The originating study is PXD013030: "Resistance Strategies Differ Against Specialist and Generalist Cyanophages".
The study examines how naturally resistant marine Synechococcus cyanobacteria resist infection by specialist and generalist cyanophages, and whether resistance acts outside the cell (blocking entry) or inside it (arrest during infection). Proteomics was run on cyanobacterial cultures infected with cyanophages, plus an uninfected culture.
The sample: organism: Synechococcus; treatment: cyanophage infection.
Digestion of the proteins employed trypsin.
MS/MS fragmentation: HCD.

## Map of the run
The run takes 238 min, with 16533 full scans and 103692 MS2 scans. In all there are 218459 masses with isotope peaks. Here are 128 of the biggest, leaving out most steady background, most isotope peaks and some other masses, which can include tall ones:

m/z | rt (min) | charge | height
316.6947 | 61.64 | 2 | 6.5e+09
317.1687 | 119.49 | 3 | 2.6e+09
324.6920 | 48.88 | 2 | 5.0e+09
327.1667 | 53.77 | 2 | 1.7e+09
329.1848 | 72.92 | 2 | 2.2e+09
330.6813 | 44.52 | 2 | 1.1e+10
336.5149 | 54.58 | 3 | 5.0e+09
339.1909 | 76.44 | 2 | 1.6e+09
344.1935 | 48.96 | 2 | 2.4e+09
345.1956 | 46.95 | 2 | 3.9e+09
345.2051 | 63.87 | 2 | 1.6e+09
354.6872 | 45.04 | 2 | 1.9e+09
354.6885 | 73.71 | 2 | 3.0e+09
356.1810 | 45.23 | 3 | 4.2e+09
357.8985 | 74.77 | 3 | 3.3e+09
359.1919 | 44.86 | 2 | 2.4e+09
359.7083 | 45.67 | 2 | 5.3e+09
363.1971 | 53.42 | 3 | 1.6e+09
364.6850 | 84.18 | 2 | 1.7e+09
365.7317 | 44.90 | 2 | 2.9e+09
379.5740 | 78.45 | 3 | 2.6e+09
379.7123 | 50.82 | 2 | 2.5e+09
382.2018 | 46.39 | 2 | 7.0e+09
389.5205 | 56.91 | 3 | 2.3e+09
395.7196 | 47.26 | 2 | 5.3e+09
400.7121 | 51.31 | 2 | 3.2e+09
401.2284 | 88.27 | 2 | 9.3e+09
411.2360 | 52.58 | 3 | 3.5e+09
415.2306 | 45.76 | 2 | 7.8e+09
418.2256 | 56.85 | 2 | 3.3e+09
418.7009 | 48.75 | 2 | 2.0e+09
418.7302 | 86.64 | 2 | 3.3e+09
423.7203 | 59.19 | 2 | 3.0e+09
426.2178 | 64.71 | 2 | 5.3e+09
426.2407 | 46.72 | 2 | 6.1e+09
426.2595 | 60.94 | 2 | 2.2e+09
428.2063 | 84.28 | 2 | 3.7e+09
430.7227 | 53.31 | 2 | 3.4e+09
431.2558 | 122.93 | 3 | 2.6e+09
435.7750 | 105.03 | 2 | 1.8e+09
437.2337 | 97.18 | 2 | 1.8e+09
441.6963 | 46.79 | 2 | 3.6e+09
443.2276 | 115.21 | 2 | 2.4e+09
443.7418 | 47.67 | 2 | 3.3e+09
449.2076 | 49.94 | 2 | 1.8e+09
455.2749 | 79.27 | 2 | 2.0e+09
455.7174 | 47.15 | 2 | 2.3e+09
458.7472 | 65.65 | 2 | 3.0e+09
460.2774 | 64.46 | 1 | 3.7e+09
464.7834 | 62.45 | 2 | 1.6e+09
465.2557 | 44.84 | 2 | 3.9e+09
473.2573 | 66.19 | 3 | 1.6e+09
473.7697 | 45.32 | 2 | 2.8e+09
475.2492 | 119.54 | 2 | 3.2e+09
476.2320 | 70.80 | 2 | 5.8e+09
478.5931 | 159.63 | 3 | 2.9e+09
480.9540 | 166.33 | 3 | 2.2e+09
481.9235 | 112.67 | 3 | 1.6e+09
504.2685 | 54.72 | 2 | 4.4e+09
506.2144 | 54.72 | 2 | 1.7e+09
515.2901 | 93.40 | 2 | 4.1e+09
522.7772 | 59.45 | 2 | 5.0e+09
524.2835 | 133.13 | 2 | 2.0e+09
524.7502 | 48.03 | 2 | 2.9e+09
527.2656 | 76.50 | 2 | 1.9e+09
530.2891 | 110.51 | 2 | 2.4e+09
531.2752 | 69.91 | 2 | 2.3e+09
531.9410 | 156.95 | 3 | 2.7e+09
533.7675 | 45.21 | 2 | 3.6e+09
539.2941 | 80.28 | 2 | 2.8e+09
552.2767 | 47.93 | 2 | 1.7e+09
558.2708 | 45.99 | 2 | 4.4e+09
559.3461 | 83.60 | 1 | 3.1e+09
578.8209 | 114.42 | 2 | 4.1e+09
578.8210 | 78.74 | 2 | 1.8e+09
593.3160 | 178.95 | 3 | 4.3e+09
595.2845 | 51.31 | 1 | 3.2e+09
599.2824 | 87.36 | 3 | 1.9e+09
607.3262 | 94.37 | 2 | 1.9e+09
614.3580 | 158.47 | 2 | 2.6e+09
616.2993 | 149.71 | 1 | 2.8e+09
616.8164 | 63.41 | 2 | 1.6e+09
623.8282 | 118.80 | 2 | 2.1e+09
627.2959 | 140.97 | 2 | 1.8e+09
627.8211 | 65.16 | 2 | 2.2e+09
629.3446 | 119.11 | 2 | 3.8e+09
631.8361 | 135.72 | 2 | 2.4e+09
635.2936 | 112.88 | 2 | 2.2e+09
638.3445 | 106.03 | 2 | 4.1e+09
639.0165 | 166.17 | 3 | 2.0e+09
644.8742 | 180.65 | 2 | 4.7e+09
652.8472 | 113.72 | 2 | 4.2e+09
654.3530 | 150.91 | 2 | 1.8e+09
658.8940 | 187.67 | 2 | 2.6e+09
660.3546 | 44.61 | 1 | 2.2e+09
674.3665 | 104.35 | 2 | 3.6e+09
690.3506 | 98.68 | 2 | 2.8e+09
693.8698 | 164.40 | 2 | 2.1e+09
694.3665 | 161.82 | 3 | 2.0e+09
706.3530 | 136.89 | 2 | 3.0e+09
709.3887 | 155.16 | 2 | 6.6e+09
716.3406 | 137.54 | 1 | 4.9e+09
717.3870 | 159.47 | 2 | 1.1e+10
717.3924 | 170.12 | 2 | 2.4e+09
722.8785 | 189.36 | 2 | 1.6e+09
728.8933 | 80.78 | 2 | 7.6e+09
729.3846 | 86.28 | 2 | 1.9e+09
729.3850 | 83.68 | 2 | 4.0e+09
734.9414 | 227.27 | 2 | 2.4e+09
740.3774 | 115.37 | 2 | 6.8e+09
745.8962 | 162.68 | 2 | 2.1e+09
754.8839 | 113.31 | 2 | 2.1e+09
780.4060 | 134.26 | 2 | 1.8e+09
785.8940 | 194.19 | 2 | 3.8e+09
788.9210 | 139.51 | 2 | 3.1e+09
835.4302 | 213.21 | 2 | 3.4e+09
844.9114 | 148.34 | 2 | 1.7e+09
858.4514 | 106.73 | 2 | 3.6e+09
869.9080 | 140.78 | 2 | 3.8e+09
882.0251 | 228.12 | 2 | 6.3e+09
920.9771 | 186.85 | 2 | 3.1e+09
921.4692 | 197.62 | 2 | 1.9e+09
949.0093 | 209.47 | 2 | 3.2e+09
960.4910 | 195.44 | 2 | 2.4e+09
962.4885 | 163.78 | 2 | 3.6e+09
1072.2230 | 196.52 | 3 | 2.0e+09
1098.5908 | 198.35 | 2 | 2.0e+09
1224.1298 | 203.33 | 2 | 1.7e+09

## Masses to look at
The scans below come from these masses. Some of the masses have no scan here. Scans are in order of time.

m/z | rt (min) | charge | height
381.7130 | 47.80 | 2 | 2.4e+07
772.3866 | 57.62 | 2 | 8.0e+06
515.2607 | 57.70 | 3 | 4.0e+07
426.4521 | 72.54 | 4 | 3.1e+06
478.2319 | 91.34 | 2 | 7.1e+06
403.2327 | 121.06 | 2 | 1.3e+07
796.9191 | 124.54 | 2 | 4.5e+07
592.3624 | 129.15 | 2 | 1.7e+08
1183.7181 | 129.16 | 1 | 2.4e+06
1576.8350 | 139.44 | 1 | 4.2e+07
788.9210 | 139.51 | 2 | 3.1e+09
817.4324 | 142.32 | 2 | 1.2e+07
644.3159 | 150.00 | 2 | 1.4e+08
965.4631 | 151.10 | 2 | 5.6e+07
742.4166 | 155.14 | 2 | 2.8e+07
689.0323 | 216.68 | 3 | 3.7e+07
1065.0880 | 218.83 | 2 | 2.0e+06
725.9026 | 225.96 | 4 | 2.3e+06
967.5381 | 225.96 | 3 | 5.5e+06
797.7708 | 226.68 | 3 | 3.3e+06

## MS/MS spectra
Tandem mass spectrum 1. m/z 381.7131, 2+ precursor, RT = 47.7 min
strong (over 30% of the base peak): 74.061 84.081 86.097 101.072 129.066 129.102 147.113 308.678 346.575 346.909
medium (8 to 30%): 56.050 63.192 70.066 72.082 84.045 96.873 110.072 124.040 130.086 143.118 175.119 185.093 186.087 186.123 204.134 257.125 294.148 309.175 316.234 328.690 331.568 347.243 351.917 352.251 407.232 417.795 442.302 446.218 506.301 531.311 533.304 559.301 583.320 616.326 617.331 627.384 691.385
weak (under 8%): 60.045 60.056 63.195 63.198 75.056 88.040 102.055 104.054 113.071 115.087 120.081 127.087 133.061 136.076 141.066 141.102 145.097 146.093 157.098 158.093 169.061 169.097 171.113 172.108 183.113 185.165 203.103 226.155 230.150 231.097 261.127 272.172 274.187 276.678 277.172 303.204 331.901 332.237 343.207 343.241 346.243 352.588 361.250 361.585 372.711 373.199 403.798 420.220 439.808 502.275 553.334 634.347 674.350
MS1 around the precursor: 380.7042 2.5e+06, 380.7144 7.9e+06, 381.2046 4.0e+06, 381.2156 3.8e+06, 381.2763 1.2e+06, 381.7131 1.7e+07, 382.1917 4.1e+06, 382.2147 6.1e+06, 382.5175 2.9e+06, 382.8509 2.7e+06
Hits:
  AGQVLM[Oxidation]K: 0.99
Fragment ions:
- 147.11: y1
- 294.15: y2
- 407.23: y3
- 506.30: y4
- 691.39: y6
- 129.07: b2
- 257.13: b3
- 129.10: y1-H2O
- 130.09: y1-NH3
- 230.15: y2-CH4SO
- 442.30: y4-CH4SO
- 617.33: y5-NH3
- 627.38: y6-CH4SO
- 674.35: y6-NH3
- 101.07: a2
- 372.71: parent-H2O++
- 373.20: parent-NH3++
- 72.08: imm V
- 84.05: imm Q-NH3
- 84.08: imm K-NH3
- 86.10: imm L/I
- 104.05: imm M

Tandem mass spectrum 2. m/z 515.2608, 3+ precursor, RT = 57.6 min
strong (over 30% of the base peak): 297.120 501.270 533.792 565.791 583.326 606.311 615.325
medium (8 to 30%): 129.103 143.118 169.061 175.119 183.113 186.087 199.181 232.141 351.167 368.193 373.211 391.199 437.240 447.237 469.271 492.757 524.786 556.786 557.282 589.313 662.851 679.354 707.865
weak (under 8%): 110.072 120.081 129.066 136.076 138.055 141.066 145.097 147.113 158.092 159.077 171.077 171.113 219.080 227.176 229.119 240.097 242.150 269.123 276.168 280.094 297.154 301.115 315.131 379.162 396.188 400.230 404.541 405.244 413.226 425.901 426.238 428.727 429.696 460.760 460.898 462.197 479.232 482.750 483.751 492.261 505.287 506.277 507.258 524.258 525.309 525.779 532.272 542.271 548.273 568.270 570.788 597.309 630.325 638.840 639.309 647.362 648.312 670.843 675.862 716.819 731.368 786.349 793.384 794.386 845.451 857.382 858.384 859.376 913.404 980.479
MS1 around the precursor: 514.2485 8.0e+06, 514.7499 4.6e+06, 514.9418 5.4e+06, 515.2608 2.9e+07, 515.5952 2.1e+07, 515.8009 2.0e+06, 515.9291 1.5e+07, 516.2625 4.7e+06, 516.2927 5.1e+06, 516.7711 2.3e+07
Hits:
  EGQVEQQRPGLM[Oxidation]R: 0.99
Fragment ions:
- 175.12: y1
- 492.26: y4
- 589.31: y5
- 373.21: y6++
- 437.24: y7++
- 501.27: y8++
- 565.79: y9++
- 615.33: y10++
- 679.35: y11++
- 707.87: y12++
- 315.13: b3
- 158.09: y1-NH3
- 405.24: y7-CH4SO++
- 428.73: y7-NH3++
- 469.27: y8-CH4SO++
- 492.76: y8-NH3++
- 533.79: y9-CH4SO++
- 556.79: y9-H2O++
- 557.28: y9-NH3++
- 583.33: y10-CH4SO++
- 670.84: y11-NH3++
- 675.86: y12-CH4SO++
- 169.06: b2-H2O
- 297.12: b3-H2O
- 396.19: b4-H2O
- 159.08: a2
- 143.12: internal GL-CO
- 171.11: internal GL
- 186.09: internal GQ
- 229.12: internal VE
- 413.23: internal QQR
- 542.27: internal EQQR

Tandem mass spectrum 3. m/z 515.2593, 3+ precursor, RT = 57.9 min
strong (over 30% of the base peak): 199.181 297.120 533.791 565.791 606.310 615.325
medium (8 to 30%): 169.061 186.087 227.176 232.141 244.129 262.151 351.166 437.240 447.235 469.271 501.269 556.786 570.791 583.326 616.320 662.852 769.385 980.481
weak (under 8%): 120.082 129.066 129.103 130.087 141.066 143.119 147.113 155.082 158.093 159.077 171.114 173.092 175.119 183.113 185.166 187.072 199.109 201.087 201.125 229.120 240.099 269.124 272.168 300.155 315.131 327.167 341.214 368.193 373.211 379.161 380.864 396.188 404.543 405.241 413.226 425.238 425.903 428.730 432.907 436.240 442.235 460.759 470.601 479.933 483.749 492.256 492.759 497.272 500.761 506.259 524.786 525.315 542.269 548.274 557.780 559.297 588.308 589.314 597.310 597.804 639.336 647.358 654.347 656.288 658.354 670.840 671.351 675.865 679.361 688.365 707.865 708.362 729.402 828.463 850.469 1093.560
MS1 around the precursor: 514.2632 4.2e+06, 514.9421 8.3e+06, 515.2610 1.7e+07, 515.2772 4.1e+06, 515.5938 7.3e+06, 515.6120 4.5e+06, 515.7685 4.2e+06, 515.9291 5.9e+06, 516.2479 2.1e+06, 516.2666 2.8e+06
Same precursor as scan 2 and at about the same time. Shared peaks include scan 2's y5, y6++, y7++, y8++, y9++, y10++, y11++ and y12++.
Hits:
  EGQVEQQRPGLM[Oxidation]R: 0.99
Fragment ions:
- 175.12: y1
- 492.26: y4
- 589.31: y5
- 373.21: y6++
- 437.24: y7++
- 501.27: y8++
- 565.79: y9++
- 615.33: y10++
- 679.36: y11++
- 707.87: y12++
- 187.07: b2
- 315.13: b3
- 158.09: y1-NH3
- 525.32: y5-CH4SO
- 341.21: y6-CH4SO++
- 405.24: y7-CH4SO++
- 428.73: y7-NH3++
- 469.27: y8-CH4SO++
- 492.76: y8-NH3++
- 533.79: y9-CH4SO++
- 556.79: y9-H2O++
- 583.33: y10-CH4SO++
- 647.36: y11-CH4SO++
- 670.84: y11-NH3++
- 675.87: y12-CH4SO++
- 169.06: b2-H2O
- 297.12: b3-H2O
- 396.19: b4-H2O
- 159.08: a2
- 143.12: internal GL-CO
- 155.08: internal PG
- 171.11: internal GL
- 186.09: internal GQ
- 201.13: internal VE-CO
- 229.12: internal VE
- 413.23: internal QQR
- 542.27: internal EQQR
- 708.36: y12++ 13C

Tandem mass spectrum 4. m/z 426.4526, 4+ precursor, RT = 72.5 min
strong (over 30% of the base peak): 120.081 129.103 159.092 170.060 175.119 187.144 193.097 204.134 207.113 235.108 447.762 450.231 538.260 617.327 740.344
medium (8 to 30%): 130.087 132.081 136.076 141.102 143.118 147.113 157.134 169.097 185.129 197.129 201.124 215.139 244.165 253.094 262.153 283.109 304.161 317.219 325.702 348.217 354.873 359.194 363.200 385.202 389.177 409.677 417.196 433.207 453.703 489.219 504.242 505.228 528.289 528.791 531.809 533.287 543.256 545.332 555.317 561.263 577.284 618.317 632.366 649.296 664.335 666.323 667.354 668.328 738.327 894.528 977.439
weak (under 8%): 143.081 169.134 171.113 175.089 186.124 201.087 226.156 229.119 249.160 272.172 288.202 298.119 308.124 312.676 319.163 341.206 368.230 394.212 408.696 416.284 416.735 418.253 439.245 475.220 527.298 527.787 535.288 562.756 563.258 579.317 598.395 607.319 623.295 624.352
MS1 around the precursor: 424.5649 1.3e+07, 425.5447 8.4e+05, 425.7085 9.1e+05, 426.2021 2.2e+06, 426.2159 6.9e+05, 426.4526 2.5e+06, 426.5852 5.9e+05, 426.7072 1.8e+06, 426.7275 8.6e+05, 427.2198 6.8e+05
Hits:
  KRFDDDEAFQSTSR via the M+1 peak: 0.98
Fragment ions:
- 175.12: y1
- 262.15: y2
- 363.20: y3
- 450.23: y4
- 389.18: b6++
- 453.70: b7++
- 977.44: b8
- 489.22: b8++
- 562.76: b9++
- 433.21: y4-NH3
- 561.26: y5-NH3
- 120.08: imm F
- 563.26: b9++ 13C

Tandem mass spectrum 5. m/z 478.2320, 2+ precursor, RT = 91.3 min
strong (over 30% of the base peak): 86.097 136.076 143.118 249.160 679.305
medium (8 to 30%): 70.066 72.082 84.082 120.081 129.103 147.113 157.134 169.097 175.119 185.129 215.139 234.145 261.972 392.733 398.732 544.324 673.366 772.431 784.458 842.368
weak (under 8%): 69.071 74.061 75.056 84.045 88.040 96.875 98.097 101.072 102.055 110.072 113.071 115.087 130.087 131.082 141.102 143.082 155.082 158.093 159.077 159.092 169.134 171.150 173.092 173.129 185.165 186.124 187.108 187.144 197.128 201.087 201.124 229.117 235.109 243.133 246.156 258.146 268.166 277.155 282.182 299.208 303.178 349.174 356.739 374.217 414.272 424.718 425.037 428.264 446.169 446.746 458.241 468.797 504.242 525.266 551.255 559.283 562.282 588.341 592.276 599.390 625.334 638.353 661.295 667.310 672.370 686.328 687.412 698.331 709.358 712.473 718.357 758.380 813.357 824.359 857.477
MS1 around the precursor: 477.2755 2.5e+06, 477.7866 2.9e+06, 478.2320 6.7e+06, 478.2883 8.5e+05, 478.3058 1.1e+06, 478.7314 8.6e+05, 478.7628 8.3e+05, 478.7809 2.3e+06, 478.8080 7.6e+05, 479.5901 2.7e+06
Hits:
  IYSGWDSK: 0.99
Fragment ions:
- 147.11: y1
- 234.15: y2
- 349.17: y3
- 592.28: y5
- 679.31: y6
- 842.37: y7
- 277.16: b2
- 129.10: y1-H2O
- 130.09: y1-NH3
- 661.30: y6-H2O
- 824.36: y7-H2O
- 249.16: a2
- 446.17: internal SGWD
- 84.08: imm K-NH3
- 86.10: imm L/I
- 88.04: imm D
- 136.08: imm Y
- 159.09: imm W

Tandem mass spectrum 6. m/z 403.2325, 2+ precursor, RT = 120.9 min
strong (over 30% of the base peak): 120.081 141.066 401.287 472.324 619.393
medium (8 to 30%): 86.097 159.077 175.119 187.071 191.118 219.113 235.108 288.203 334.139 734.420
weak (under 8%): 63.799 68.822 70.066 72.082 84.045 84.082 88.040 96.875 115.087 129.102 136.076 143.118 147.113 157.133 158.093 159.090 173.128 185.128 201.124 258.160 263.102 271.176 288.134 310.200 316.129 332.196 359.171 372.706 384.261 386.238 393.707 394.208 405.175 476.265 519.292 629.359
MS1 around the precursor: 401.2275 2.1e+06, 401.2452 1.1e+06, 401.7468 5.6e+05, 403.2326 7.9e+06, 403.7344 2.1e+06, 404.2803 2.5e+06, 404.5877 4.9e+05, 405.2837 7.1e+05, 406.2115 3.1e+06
Hits:
  ADFAIIR: 0.99
Fragment ions:
- 175.12: y1
- 288.20: y2
- 401.29: y3
- 472.32: y4
- 619.39: y5
- 310.20: y5++
- 734.42: y6
- 187.07: b2
- 334.14: b3
- 405.18: b4
- 158.09: y1-NH3
- 271.18: y2-NH3
- 384.26: y3-NH3
- 316.13: b3-H2O
- 159.08: a2
- 157.13: internal AI-CO
- 185.13: internal AI
- 191.12: internal FA-CO
- 219.11: internal FA
- 235.11: internal DF-CO
- 263.10: internal DF
- 332.20: internal FAI
- 86.10: imm L/I
- 88.04: imm D
- 120.08: imm F

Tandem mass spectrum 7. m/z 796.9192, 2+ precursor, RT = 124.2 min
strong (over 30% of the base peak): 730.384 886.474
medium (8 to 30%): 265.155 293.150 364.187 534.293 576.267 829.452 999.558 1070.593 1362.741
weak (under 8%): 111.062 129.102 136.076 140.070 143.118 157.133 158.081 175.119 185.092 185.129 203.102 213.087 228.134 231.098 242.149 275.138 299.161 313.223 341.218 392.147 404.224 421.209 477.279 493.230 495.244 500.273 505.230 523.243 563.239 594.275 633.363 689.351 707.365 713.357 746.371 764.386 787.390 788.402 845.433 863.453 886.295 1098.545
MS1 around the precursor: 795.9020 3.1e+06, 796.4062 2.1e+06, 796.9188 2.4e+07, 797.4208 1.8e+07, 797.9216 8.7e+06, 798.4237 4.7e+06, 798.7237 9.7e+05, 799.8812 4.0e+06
Hits: no confident match

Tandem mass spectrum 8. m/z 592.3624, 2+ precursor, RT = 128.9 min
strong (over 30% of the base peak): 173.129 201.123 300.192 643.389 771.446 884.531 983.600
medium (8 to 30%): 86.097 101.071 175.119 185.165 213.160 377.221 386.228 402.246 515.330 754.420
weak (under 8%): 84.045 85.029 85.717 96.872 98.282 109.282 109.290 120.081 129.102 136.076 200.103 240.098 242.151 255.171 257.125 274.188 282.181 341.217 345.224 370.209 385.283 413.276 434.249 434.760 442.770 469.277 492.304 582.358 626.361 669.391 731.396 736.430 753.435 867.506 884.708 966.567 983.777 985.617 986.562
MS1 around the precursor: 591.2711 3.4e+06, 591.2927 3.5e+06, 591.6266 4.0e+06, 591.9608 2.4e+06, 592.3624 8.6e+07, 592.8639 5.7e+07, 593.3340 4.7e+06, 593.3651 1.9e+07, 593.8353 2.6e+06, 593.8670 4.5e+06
Hits:
  TVVIQQLGAVR: 0.99
Fragment ions:
- 175.12: y1
- 274.19: y2
- 345.22: y3
- 402.25: y4
- 515.33: y5
- 643.39: y6
- 771.45: y7
- 386.23: y7++
- 884.53: y8
- 442.77: y8++
- 983.60: y9
- 492.30: y9++
- 201.12: b2
- 300.19: b3
- 413.28: b4
- 669.39: b6
- 626.36: y6-NH3
- 754.42: y7-NH3
- 867.51: y8-NH3
- 966.57: y9-NH3
- 282.18: b3-H2O
- 173.13: a2
- 385.28: a4
- 185.17: internal VI-CO
- 213.16: internal VI
- 242.15: internal IQ
- 257.13: internal QQ
- 341.22: internal VIQ
- 370.21: internal IQQ
- 469.28: internal VIQQ
- 84.05: imm Q-NH3
- 86.10: imm L/I
- 101.07: imm Q

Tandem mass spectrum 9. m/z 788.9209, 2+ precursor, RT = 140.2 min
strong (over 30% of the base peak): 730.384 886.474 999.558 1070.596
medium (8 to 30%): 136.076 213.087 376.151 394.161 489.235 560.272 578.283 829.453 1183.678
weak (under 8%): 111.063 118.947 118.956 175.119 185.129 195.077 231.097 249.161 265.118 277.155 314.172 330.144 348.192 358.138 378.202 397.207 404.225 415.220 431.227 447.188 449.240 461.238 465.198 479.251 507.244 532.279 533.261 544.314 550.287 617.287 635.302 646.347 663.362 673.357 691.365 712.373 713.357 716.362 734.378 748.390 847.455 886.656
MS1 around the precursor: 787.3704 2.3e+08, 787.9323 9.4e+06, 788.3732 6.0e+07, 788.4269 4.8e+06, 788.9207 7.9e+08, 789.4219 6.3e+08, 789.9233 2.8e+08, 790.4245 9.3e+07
Hits:
  ETYIALGVPTQSAAR: 0.99
Fragment ions:
- 175.12: y1
- 404.23: y4
- 532.28: y5
- 730.38: y7
- 829.45: y8
- 886.47: y9
- 999.56: y10
- 1070.60: y11
- 1183.68: y12
- 231.10: b2
- 394.16: b3
- 507.24: b4
- 578.28: b5
- 691.37: b6
- 748.39: b7
- 847.46: b8
- 712.37: y7-H2O
- 713.36: y7-NH3
- 213.09: b2-H2O
- 376.15: b3-H2O
- 489.24: b4-H2O
- 560.27: b5-H2O
- 673.36: b6-H2O
- 479.25: a4
- 550.29: a5
- 185.13: internal IA
- 249.16: internal YI-CO
- 265.12: internal TY
- 277.16: internal YI
- 348.19: internal YIA
- 378.20: internal TYI
- 449.24: internal TYIA
- 136.08: imm Y

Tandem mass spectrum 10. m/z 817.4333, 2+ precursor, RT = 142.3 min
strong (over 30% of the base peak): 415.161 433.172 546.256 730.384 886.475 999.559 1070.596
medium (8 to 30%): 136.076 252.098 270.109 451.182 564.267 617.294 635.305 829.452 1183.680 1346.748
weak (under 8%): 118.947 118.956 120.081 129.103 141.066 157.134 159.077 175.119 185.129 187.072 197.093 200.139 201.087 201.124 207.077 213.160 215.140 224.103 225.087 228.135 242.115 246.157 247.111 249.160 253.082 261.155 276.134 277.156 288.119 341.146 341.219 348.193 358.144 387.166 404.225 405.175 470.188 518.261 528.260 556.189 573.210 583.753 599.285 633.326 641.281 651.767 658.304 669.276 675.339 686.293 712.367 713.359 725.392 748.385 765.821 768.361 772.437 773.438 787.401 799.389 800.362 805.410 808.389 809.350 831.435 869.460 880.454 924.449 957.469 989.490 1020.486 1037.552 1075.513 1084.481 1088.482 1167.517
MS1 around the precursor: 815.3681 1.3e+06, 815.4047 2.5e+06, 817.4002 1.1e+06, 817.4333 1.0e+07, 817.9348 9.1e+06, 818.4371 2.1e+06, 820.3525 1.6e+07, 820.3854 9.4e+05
Relative to scan 9, the neutral mass is about 57.02 Da heavier. Shared peaks include that scan's y1, y4, y7, y8, y9, y10, y11 and y12. Shifted by that mass: that scan's b2 to 288.12, b3 to 451.18, b4 to 564.27, b5 to 635.31, b6 to 748.39.
Hits:
  [Carbamidomethyl]-ETYIALGVPTQSAAR: 0.50
  E[Carbamidomethyl]TYIALGVPTQSAAR: 0.35
  other: 0.15
Positional isomers that this scan does not fully resolve.
Fragment ions (top candidate):
- 175.12: y1
- 246.16: y2
- 404.23: y4
- 633.33: y6
- 730.38: y7
- 829.45: y8
- 886.48: y9
- 999.56: y10
- 1070.60: y11
- 1183.68: y12
- 1346.75: y13
- 187.07: b1
- 288.12: b2
- 451.18: b3
- 564.27: b4
- 635.31: b5
- 748.39: b6
- 805.41: b7
- 712.37: y7-H2O
- 713.36: y7-NH3
- 270.11: b2-H2O
- 433.17: b3-H2O
- 546.26: b4-H2O
- 617.29: b5-H2O
- 787.40: b7-H2O
- 159.08: a1
- 157.13: internal IA-CO
- 185.13: internal IA
- 249.16: internal YI-CO
- 277.16: internal YI
- 341.22: internal ALGV
- 348.19: internal YIA
- 136.08: imm Y

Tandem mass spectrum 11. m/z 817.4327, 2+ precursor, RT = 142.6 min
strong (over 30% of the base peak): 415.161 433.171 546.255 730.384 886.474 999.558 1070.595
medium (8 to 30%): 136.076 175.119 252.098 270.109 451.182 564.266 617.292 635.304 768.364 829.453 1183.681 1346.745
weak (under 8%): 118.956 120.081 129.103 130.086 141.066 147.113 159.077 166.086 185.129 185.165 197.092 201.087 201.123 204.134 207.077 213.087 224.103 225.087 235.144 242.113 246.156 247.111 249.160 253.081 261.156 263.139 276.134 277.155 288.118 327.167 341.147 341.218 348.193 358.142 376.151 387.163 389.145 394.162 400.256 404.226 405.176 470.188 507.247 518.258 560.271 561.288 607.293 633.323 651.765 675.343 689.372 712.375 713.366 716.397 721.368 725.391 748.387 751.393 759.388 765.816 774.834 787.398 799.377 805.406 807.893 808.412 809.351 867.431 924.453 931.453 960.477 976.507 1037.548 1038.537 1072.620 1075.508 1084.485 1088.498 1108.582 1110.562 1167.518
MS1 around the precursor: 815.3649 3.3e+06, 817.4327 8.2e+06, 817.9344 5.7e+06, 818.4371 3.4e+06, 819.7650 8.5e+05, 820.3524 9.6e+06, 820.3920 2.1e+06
Hits:
  [Carbamidomethyl]-ETYIALGVPTQSAAR: 0.40
  E[Carbamidomethyl]TYIALGVPTQSAAR: 0.20
  other: 0.40
Positional isomers that this scan does not fully resolve.
Fragment ions (top candidate):
- 175.12: y1
- 246.16: y2
- 404.23: y4
- 730.38: y7
- 829.45: y8
- 886.47: y9
- 999.56: y10
- 1070.60: y11
- 1183.68: y12
- 1346.75: y13
- 288.12: b2
- 451.18: b3
- 564.27: b4
- 635.30: b5
- 748.39: b6
- 805.41: b7
- 712.38: y7-H2O
- 270.11: b2-H2O
- 433.17: b3-H2O
- 546.26: b4-H2O
- 617.29: b5-H2O
- 787.40: b7-H2O
- 159.08: a1
- 185.13: internal IA
- 249.16: internal YI-CO
- 277.16: internal YI
- 327.17: internal PTQ
- 341.22: internal ALGV
- 348.19: internal YIA
- 136.08: imm Y

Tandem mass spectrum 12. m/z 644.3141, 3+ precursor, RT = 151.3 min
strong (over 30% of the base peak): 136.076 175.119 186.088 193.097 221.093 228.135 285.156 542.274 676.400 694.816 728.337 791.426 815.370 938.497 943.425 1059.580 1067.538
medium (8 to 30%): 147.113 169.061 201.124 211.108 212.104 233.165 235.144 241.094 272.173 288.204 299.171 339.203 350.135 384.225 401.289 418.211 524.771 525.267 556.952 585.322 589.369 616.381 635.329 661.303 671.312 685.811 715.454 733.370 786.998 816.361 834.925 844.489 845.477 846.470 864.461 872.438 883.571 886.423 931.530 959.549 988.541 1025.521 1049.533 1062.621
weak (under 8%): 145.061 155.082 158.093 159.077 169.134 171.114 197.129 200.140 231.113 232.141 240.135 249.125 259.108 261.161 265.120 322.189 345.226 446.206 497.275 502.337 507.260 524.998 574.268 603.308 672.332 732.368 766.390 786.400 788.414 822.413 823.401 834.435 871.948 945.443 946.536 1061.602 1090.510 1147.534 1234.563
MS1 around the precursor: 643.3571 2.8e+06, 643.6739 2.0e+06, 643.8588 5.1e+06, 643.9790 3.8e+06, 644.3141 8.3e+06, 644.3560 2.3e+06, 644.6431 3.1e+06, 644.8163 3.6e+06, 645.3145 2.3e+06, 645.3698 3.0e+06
Hits:
  ANVVGTPGSGFGASGEGYFR via the M+1 peak: 0.90
Fragment ions:
- 175.12: y1
- 322.19: y2
- 542.27: y4
- 671.31: y5
- 728.34: y6
- 815.37: y7
- 886.42: y8
- 943.43: y9
- 1090.51: y10
- 1147.53: y11
- 574.27: y11++
- 1234.56: y12
- 694.82: y14++
- 186.09: b2
- 285.16: b3
- 384.23: b4
- 685.81: y14-H2O++
- 169.06: b2-NH3
- 525.27: b6-NH3
- 822.41: b10-H2O
- 823.40: b10-NH3
- 158.09: a2
- 350.14: internal EGY
- 446.21: internal PGSGF
- 136.08: imm Y

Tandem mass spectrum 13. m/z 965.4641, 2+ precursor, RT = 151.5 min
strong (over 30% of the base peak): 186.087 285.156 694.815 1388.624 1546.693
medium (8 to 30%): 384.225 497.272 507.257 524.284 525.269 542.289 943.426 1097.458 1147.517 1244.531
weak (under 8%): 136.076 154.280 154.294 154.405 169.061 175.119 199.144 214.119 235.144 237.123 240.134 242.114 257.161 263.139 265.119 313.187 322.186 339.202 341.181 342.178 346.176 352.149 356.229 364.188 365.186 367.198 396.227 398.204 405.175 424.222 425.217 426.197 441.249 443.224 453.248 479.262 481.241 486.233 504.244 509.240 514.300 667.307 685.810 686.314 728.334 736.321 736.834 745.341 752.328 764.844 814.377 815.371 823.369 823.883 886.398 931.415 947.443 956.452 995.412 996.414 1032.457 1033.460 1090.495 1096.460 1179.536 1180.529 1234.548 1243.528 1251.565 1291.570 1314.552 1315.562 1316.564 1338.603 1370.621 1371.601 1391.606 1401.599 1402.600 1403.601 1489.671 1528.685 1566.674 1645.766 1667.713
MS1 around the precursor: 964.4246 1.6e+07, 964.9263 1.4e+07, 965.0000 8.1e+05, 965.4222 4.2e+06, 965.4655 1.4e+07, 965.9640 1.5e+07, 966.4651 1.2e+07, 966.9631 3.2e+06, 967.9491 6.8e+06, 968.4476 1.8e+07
Hits:
  ANVVGTPGSGFGASGEGYFR: 0.99
Fragment ions:
- 175.12: y1
- 322.19: y2
- 728.33: y6
- 815.37: y7
- 886.40: y8
- 943.43: y9
- 1090.50: y10
- 1147.52: y11
- 1234.55: y12
- 1291.57: y13
- 694.82: y14++
- 1489.67: y15
- 745.34: y15++
- 1546.69: y16
- 1645.77: y17
- 186.09: b2
- 285.16: b3
- 384.23: b4
- 441.25: b5
- 542.29: b6
- 685.81: y14-H2O++
- 1528.69: y16-H2O
- 764.84: y16-H2O++
- 814.38: y17-H2O++
- 169.06: b2-NH3
- 367.20: b4-NH3
- 424.22: b5-NH3
- 524.28: b6-H2O
- 525.27: b6-NH3
- 257.16: a3
- 356.23: a4
- 514.30: a6
- 956.45: parent-H2O++
- 199.14: internal VV
- 214.12: internal NV
- 242.11: internal PGS
- 313.19: internal NVV
- 136.08: imm Y
- 686.31: y14-H2O++ 13C
Probable second peptide in the scan: YVTYSAFTGDASVM[Oxidation]EDR/2 at m/z 964.42, with b2 263.14, b3 364.19, y6 752.33, y9 995.41, y10 1096.46, y11 1243.53, y13 1401.60

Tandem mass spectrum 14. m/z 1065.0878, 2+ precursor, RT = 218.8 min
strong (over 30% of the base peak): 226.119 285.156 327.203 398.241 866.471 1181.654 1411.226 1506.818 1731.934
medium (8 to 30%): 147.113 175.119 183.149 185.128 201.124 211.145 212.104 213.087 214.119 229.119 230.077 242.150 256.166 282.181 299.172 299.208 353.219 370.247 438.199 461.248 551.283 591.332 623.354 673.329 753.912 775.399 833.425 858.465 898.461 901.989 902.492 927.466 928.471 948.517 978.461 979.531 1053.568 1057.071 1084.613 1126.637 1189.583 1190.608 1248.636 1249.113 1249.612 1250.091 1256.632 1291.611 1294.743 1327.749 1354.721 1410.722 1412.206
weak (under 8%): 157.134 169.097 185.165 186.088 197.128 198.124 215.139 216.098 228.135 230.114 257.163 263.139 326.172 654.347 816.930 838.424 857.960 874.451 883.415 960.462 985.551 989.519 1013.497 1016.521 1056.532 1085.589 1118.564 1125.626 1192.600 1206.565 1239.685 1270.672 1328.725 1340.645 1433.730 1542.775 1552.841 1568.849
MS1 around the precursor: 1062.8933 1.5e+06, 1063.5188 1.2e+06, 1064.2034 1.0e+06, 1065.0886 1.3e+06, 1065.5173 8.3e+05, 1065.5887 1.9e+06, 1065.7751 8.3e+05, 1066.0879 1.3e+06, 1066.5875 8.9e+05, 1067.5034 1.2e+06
Hits:
  LAAAAPQPDLPPLVEELTQR: 0.99
Fragment ions:
- 175.12: y1
- 775.40: y6
- 1181.65: y10
- 591.33: y10++
- 1294.74: y11
- 1506.82: y13
- 753.91: y13++
- 1731.93: y15
- 866.47: y15++
- 901.99: y16++
- 185.13: b2
- 256.17: b3
- 327.20: b4
- 398.24: b5
- 623.35: b7
- 948.52: b10
- 857.96: y15-NH3++
- 157.13: a2
- 299.21: a4
- 370.25: a5
- 169.10: internal AP
- 183.15: internal LP-CO
- 197.13: internal LT-H2O
- 198.12: internal PQ-CO
- 201.12: internal DL-CO
- 211.15: internal LP
- 212.10: internal TQ-H2O
- 213.09: internal PD
- 214.12: internal AAA
- 215.14: internal LT
- 226.12: internal PQ
- 229.12: internal DL
- 230.11: internal TQ
- 285.16: internal AAAA
- 326.17: internal PDL
- 438.20: internal PQPD
- 551.28: internal PQPDL
- 858.47: y15-NH3++ 13C
- 902.49: y16++ 13C

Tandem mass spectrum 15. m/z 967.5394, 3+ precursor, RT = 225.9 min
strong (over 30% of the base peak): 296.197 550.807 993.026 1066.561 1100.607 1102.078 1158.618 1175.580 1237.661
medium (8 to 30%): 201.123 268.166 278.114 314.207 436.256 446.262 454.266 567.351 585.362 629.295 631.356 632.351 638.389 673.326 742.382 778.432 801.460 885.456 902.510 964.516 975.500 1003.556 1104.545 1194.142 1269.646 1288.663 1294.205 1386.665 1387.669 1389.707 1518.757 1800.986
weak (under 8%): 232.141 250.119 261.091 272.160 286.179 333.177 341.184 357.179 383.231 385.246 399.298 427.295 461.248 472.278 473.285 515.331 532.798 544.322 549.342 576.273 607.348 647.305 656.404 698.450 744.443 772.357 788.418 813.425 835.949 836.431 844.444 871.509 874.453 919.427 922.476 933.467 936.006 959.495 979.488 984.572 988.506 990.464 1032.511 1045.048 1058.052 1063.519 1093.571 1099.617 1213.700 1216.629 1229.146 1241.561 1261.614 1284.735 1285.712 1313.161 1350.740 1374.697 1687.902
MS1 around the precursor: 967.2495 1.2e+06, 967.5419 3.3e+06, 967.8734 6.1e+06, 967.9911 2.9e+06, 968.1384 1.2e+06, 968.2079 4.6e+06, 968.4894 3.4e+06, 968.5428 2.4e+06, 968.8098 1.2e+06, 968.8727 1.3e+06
Hits:
  ISILSALAFGGTVDRDALPTTGISALQGR: 0.99
Fragment ions:
- 232.14: y2
- 473.29: y4
- 544.32: y5
- 631.36: y6
- 744.44: y7
- 801.46: y8
- 902.51: y9
- 1003.56: y10
- 1100.61: y11
- 550.81: y11++
- 1213.70: y12
- 607.35: y12++
- 1284.74: y13
- 778.43: y15++
- 835.95: y16++
- 936.01: y18++
- 964.52: y19++
- 993.03: y20++
- 1066.56: y21++
- 1102.08: y22++
- 1158.62: y23++
- 1194.14: y24++
- 1237.66: y25++
- 1294.21: y26++
- 1350.74: y27++
- 201.12: b2
- 314.21: b3
- 427.30: b4
- 585.36: b6
- 698.45: b7
- 1687.90: b17
- 1800.99: b18
- 1058.05: y21-NH3++
- 1093.57: y22-NH3++
- 1229.15: y25-NH3++
- 296.20: b3-H2O
- 567.35: b6-H2O
- 399.30: a4
- 272.16: internal LSA
- 357.18: internal PTTG
- 383.23: internal ALPT
- 385.25: internal ILSA

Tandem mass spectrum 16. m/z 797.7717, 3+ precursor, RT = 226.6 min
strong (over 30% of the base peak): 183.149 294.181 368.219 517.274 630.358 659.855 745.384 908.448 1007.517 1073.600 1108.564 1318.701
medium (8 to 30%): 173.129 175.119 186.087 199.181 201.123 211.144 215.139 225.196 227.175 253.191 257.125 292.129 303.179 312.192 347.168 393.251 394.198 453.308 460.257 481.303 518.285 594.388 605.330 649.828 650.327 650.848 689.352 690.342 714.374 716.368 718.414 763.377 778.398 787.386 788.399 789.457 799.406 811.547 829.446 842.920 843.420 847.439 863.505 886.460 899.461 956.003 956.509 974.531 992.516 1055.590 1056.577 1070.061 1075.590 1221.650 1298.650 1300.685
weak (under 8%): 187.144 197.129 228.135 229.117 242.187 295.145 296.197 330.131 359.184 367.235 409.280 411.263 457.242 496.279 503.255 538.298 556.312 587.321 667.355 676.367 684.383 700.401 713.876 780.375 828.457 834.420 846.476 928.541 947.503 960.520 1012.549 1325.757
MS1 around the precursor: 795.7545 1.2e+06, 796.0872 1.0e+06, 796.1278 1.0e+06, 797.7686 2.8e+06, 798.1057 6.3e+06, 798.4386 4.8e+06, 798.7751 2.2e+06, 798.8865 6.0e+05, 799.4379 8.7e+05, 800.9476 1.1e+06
Hits:
  LLYQSLAGQVPLTVYDLGLGDR: 0.99
Fragment ions:
- 175.12: y1
- 347.17: y3
- 460.26: y4
- 517.27: y5
- 630.36: y6
- 745.38: y7
- 908.45: y8
- 1007.52: y9
- 1108.56: y10
- 1221.65: y11
- 1318.70: y12
- 659.86: y12++
- 227.18: b2
- 605.33: b5
- 718.41: b6
- 789.46: b7
- 846.48: b8
- 974.53: b9
- 1073.60: b10
- 1300.69: y12-H2O
- 650.85: y12-H2O++
- 587.32: b5-H2O
- 700.40: b6-H2O
- 828.46: b8-H2O
- 829.45: b8-NH3
- 1055.59: b10-H2O
- 1056.58: b10-NH3
- 199.18: a2
- 173.13: internal SL-CO
- 183.15: internal PL-CO
- 186.09: internal GQ
- 187.14: internal LT-CO
- 197.13: internal VP
- 201.12: internal SL
- 211.14: internal PL
- 215.14: internal LT
- 228.14: internal QV
- 229.12: internal DL
- 257.13: internal AGQ
- 292.13: internal YQ
- 294.18: internal PLT-H2O
- 312.19: internal PLT
- 411.26: internal VPLT
- 689.35: internal PLTVYD

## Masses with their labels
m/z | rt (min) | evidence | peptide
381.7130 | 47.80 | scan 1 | AGQVLM[Oxidation]K
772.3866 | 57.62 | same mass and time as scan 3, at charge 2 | EGQVEQQRPGLM[Oxidation]R
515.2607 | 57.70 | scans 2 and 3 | EGQVEQQRPGLM[Oxidation]R
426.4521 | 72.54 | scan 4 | KRFDDDEAFQSTSR via the M+1 peak
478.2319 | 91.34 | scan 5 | IYSGWDSK
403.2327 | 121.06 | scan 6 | ADFAIIR
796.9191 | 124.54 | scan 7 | unknown
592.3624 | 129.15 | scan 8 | TVVIQQLGAVR
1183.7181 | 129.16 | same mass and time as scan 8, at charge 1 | TVVIQQLGAVR
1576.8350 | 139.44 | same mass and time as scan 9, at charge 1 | ETYIALGVPTQSAAR
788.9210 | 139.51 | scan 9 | ETYIALGVPTQSAAR
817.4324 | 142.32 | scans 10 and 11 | [Carbamidomethyl]-ETYIALGVPTQSAAR (site uncertain)
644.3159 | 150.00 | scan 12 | ANVVGTPGSGFGASGEGYFR via the M+1 peak
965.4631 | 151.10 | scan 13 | ANVVGTPGSGFGASGEGYFR
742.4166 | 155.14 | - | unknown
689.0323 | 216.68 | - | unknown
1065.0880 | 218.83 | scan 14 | LAAAAPQPDLPPLVEELTQR
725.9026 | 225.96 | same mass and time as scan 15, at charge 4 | ISILSALAFGGTVDRDALPTTGISALQGR
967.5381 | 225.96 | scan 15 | ISILSALAFGGTVDRDALPTTGISALQGR
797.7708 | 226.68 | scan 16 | LLYQSLAGQVPLTVYDLGLGDR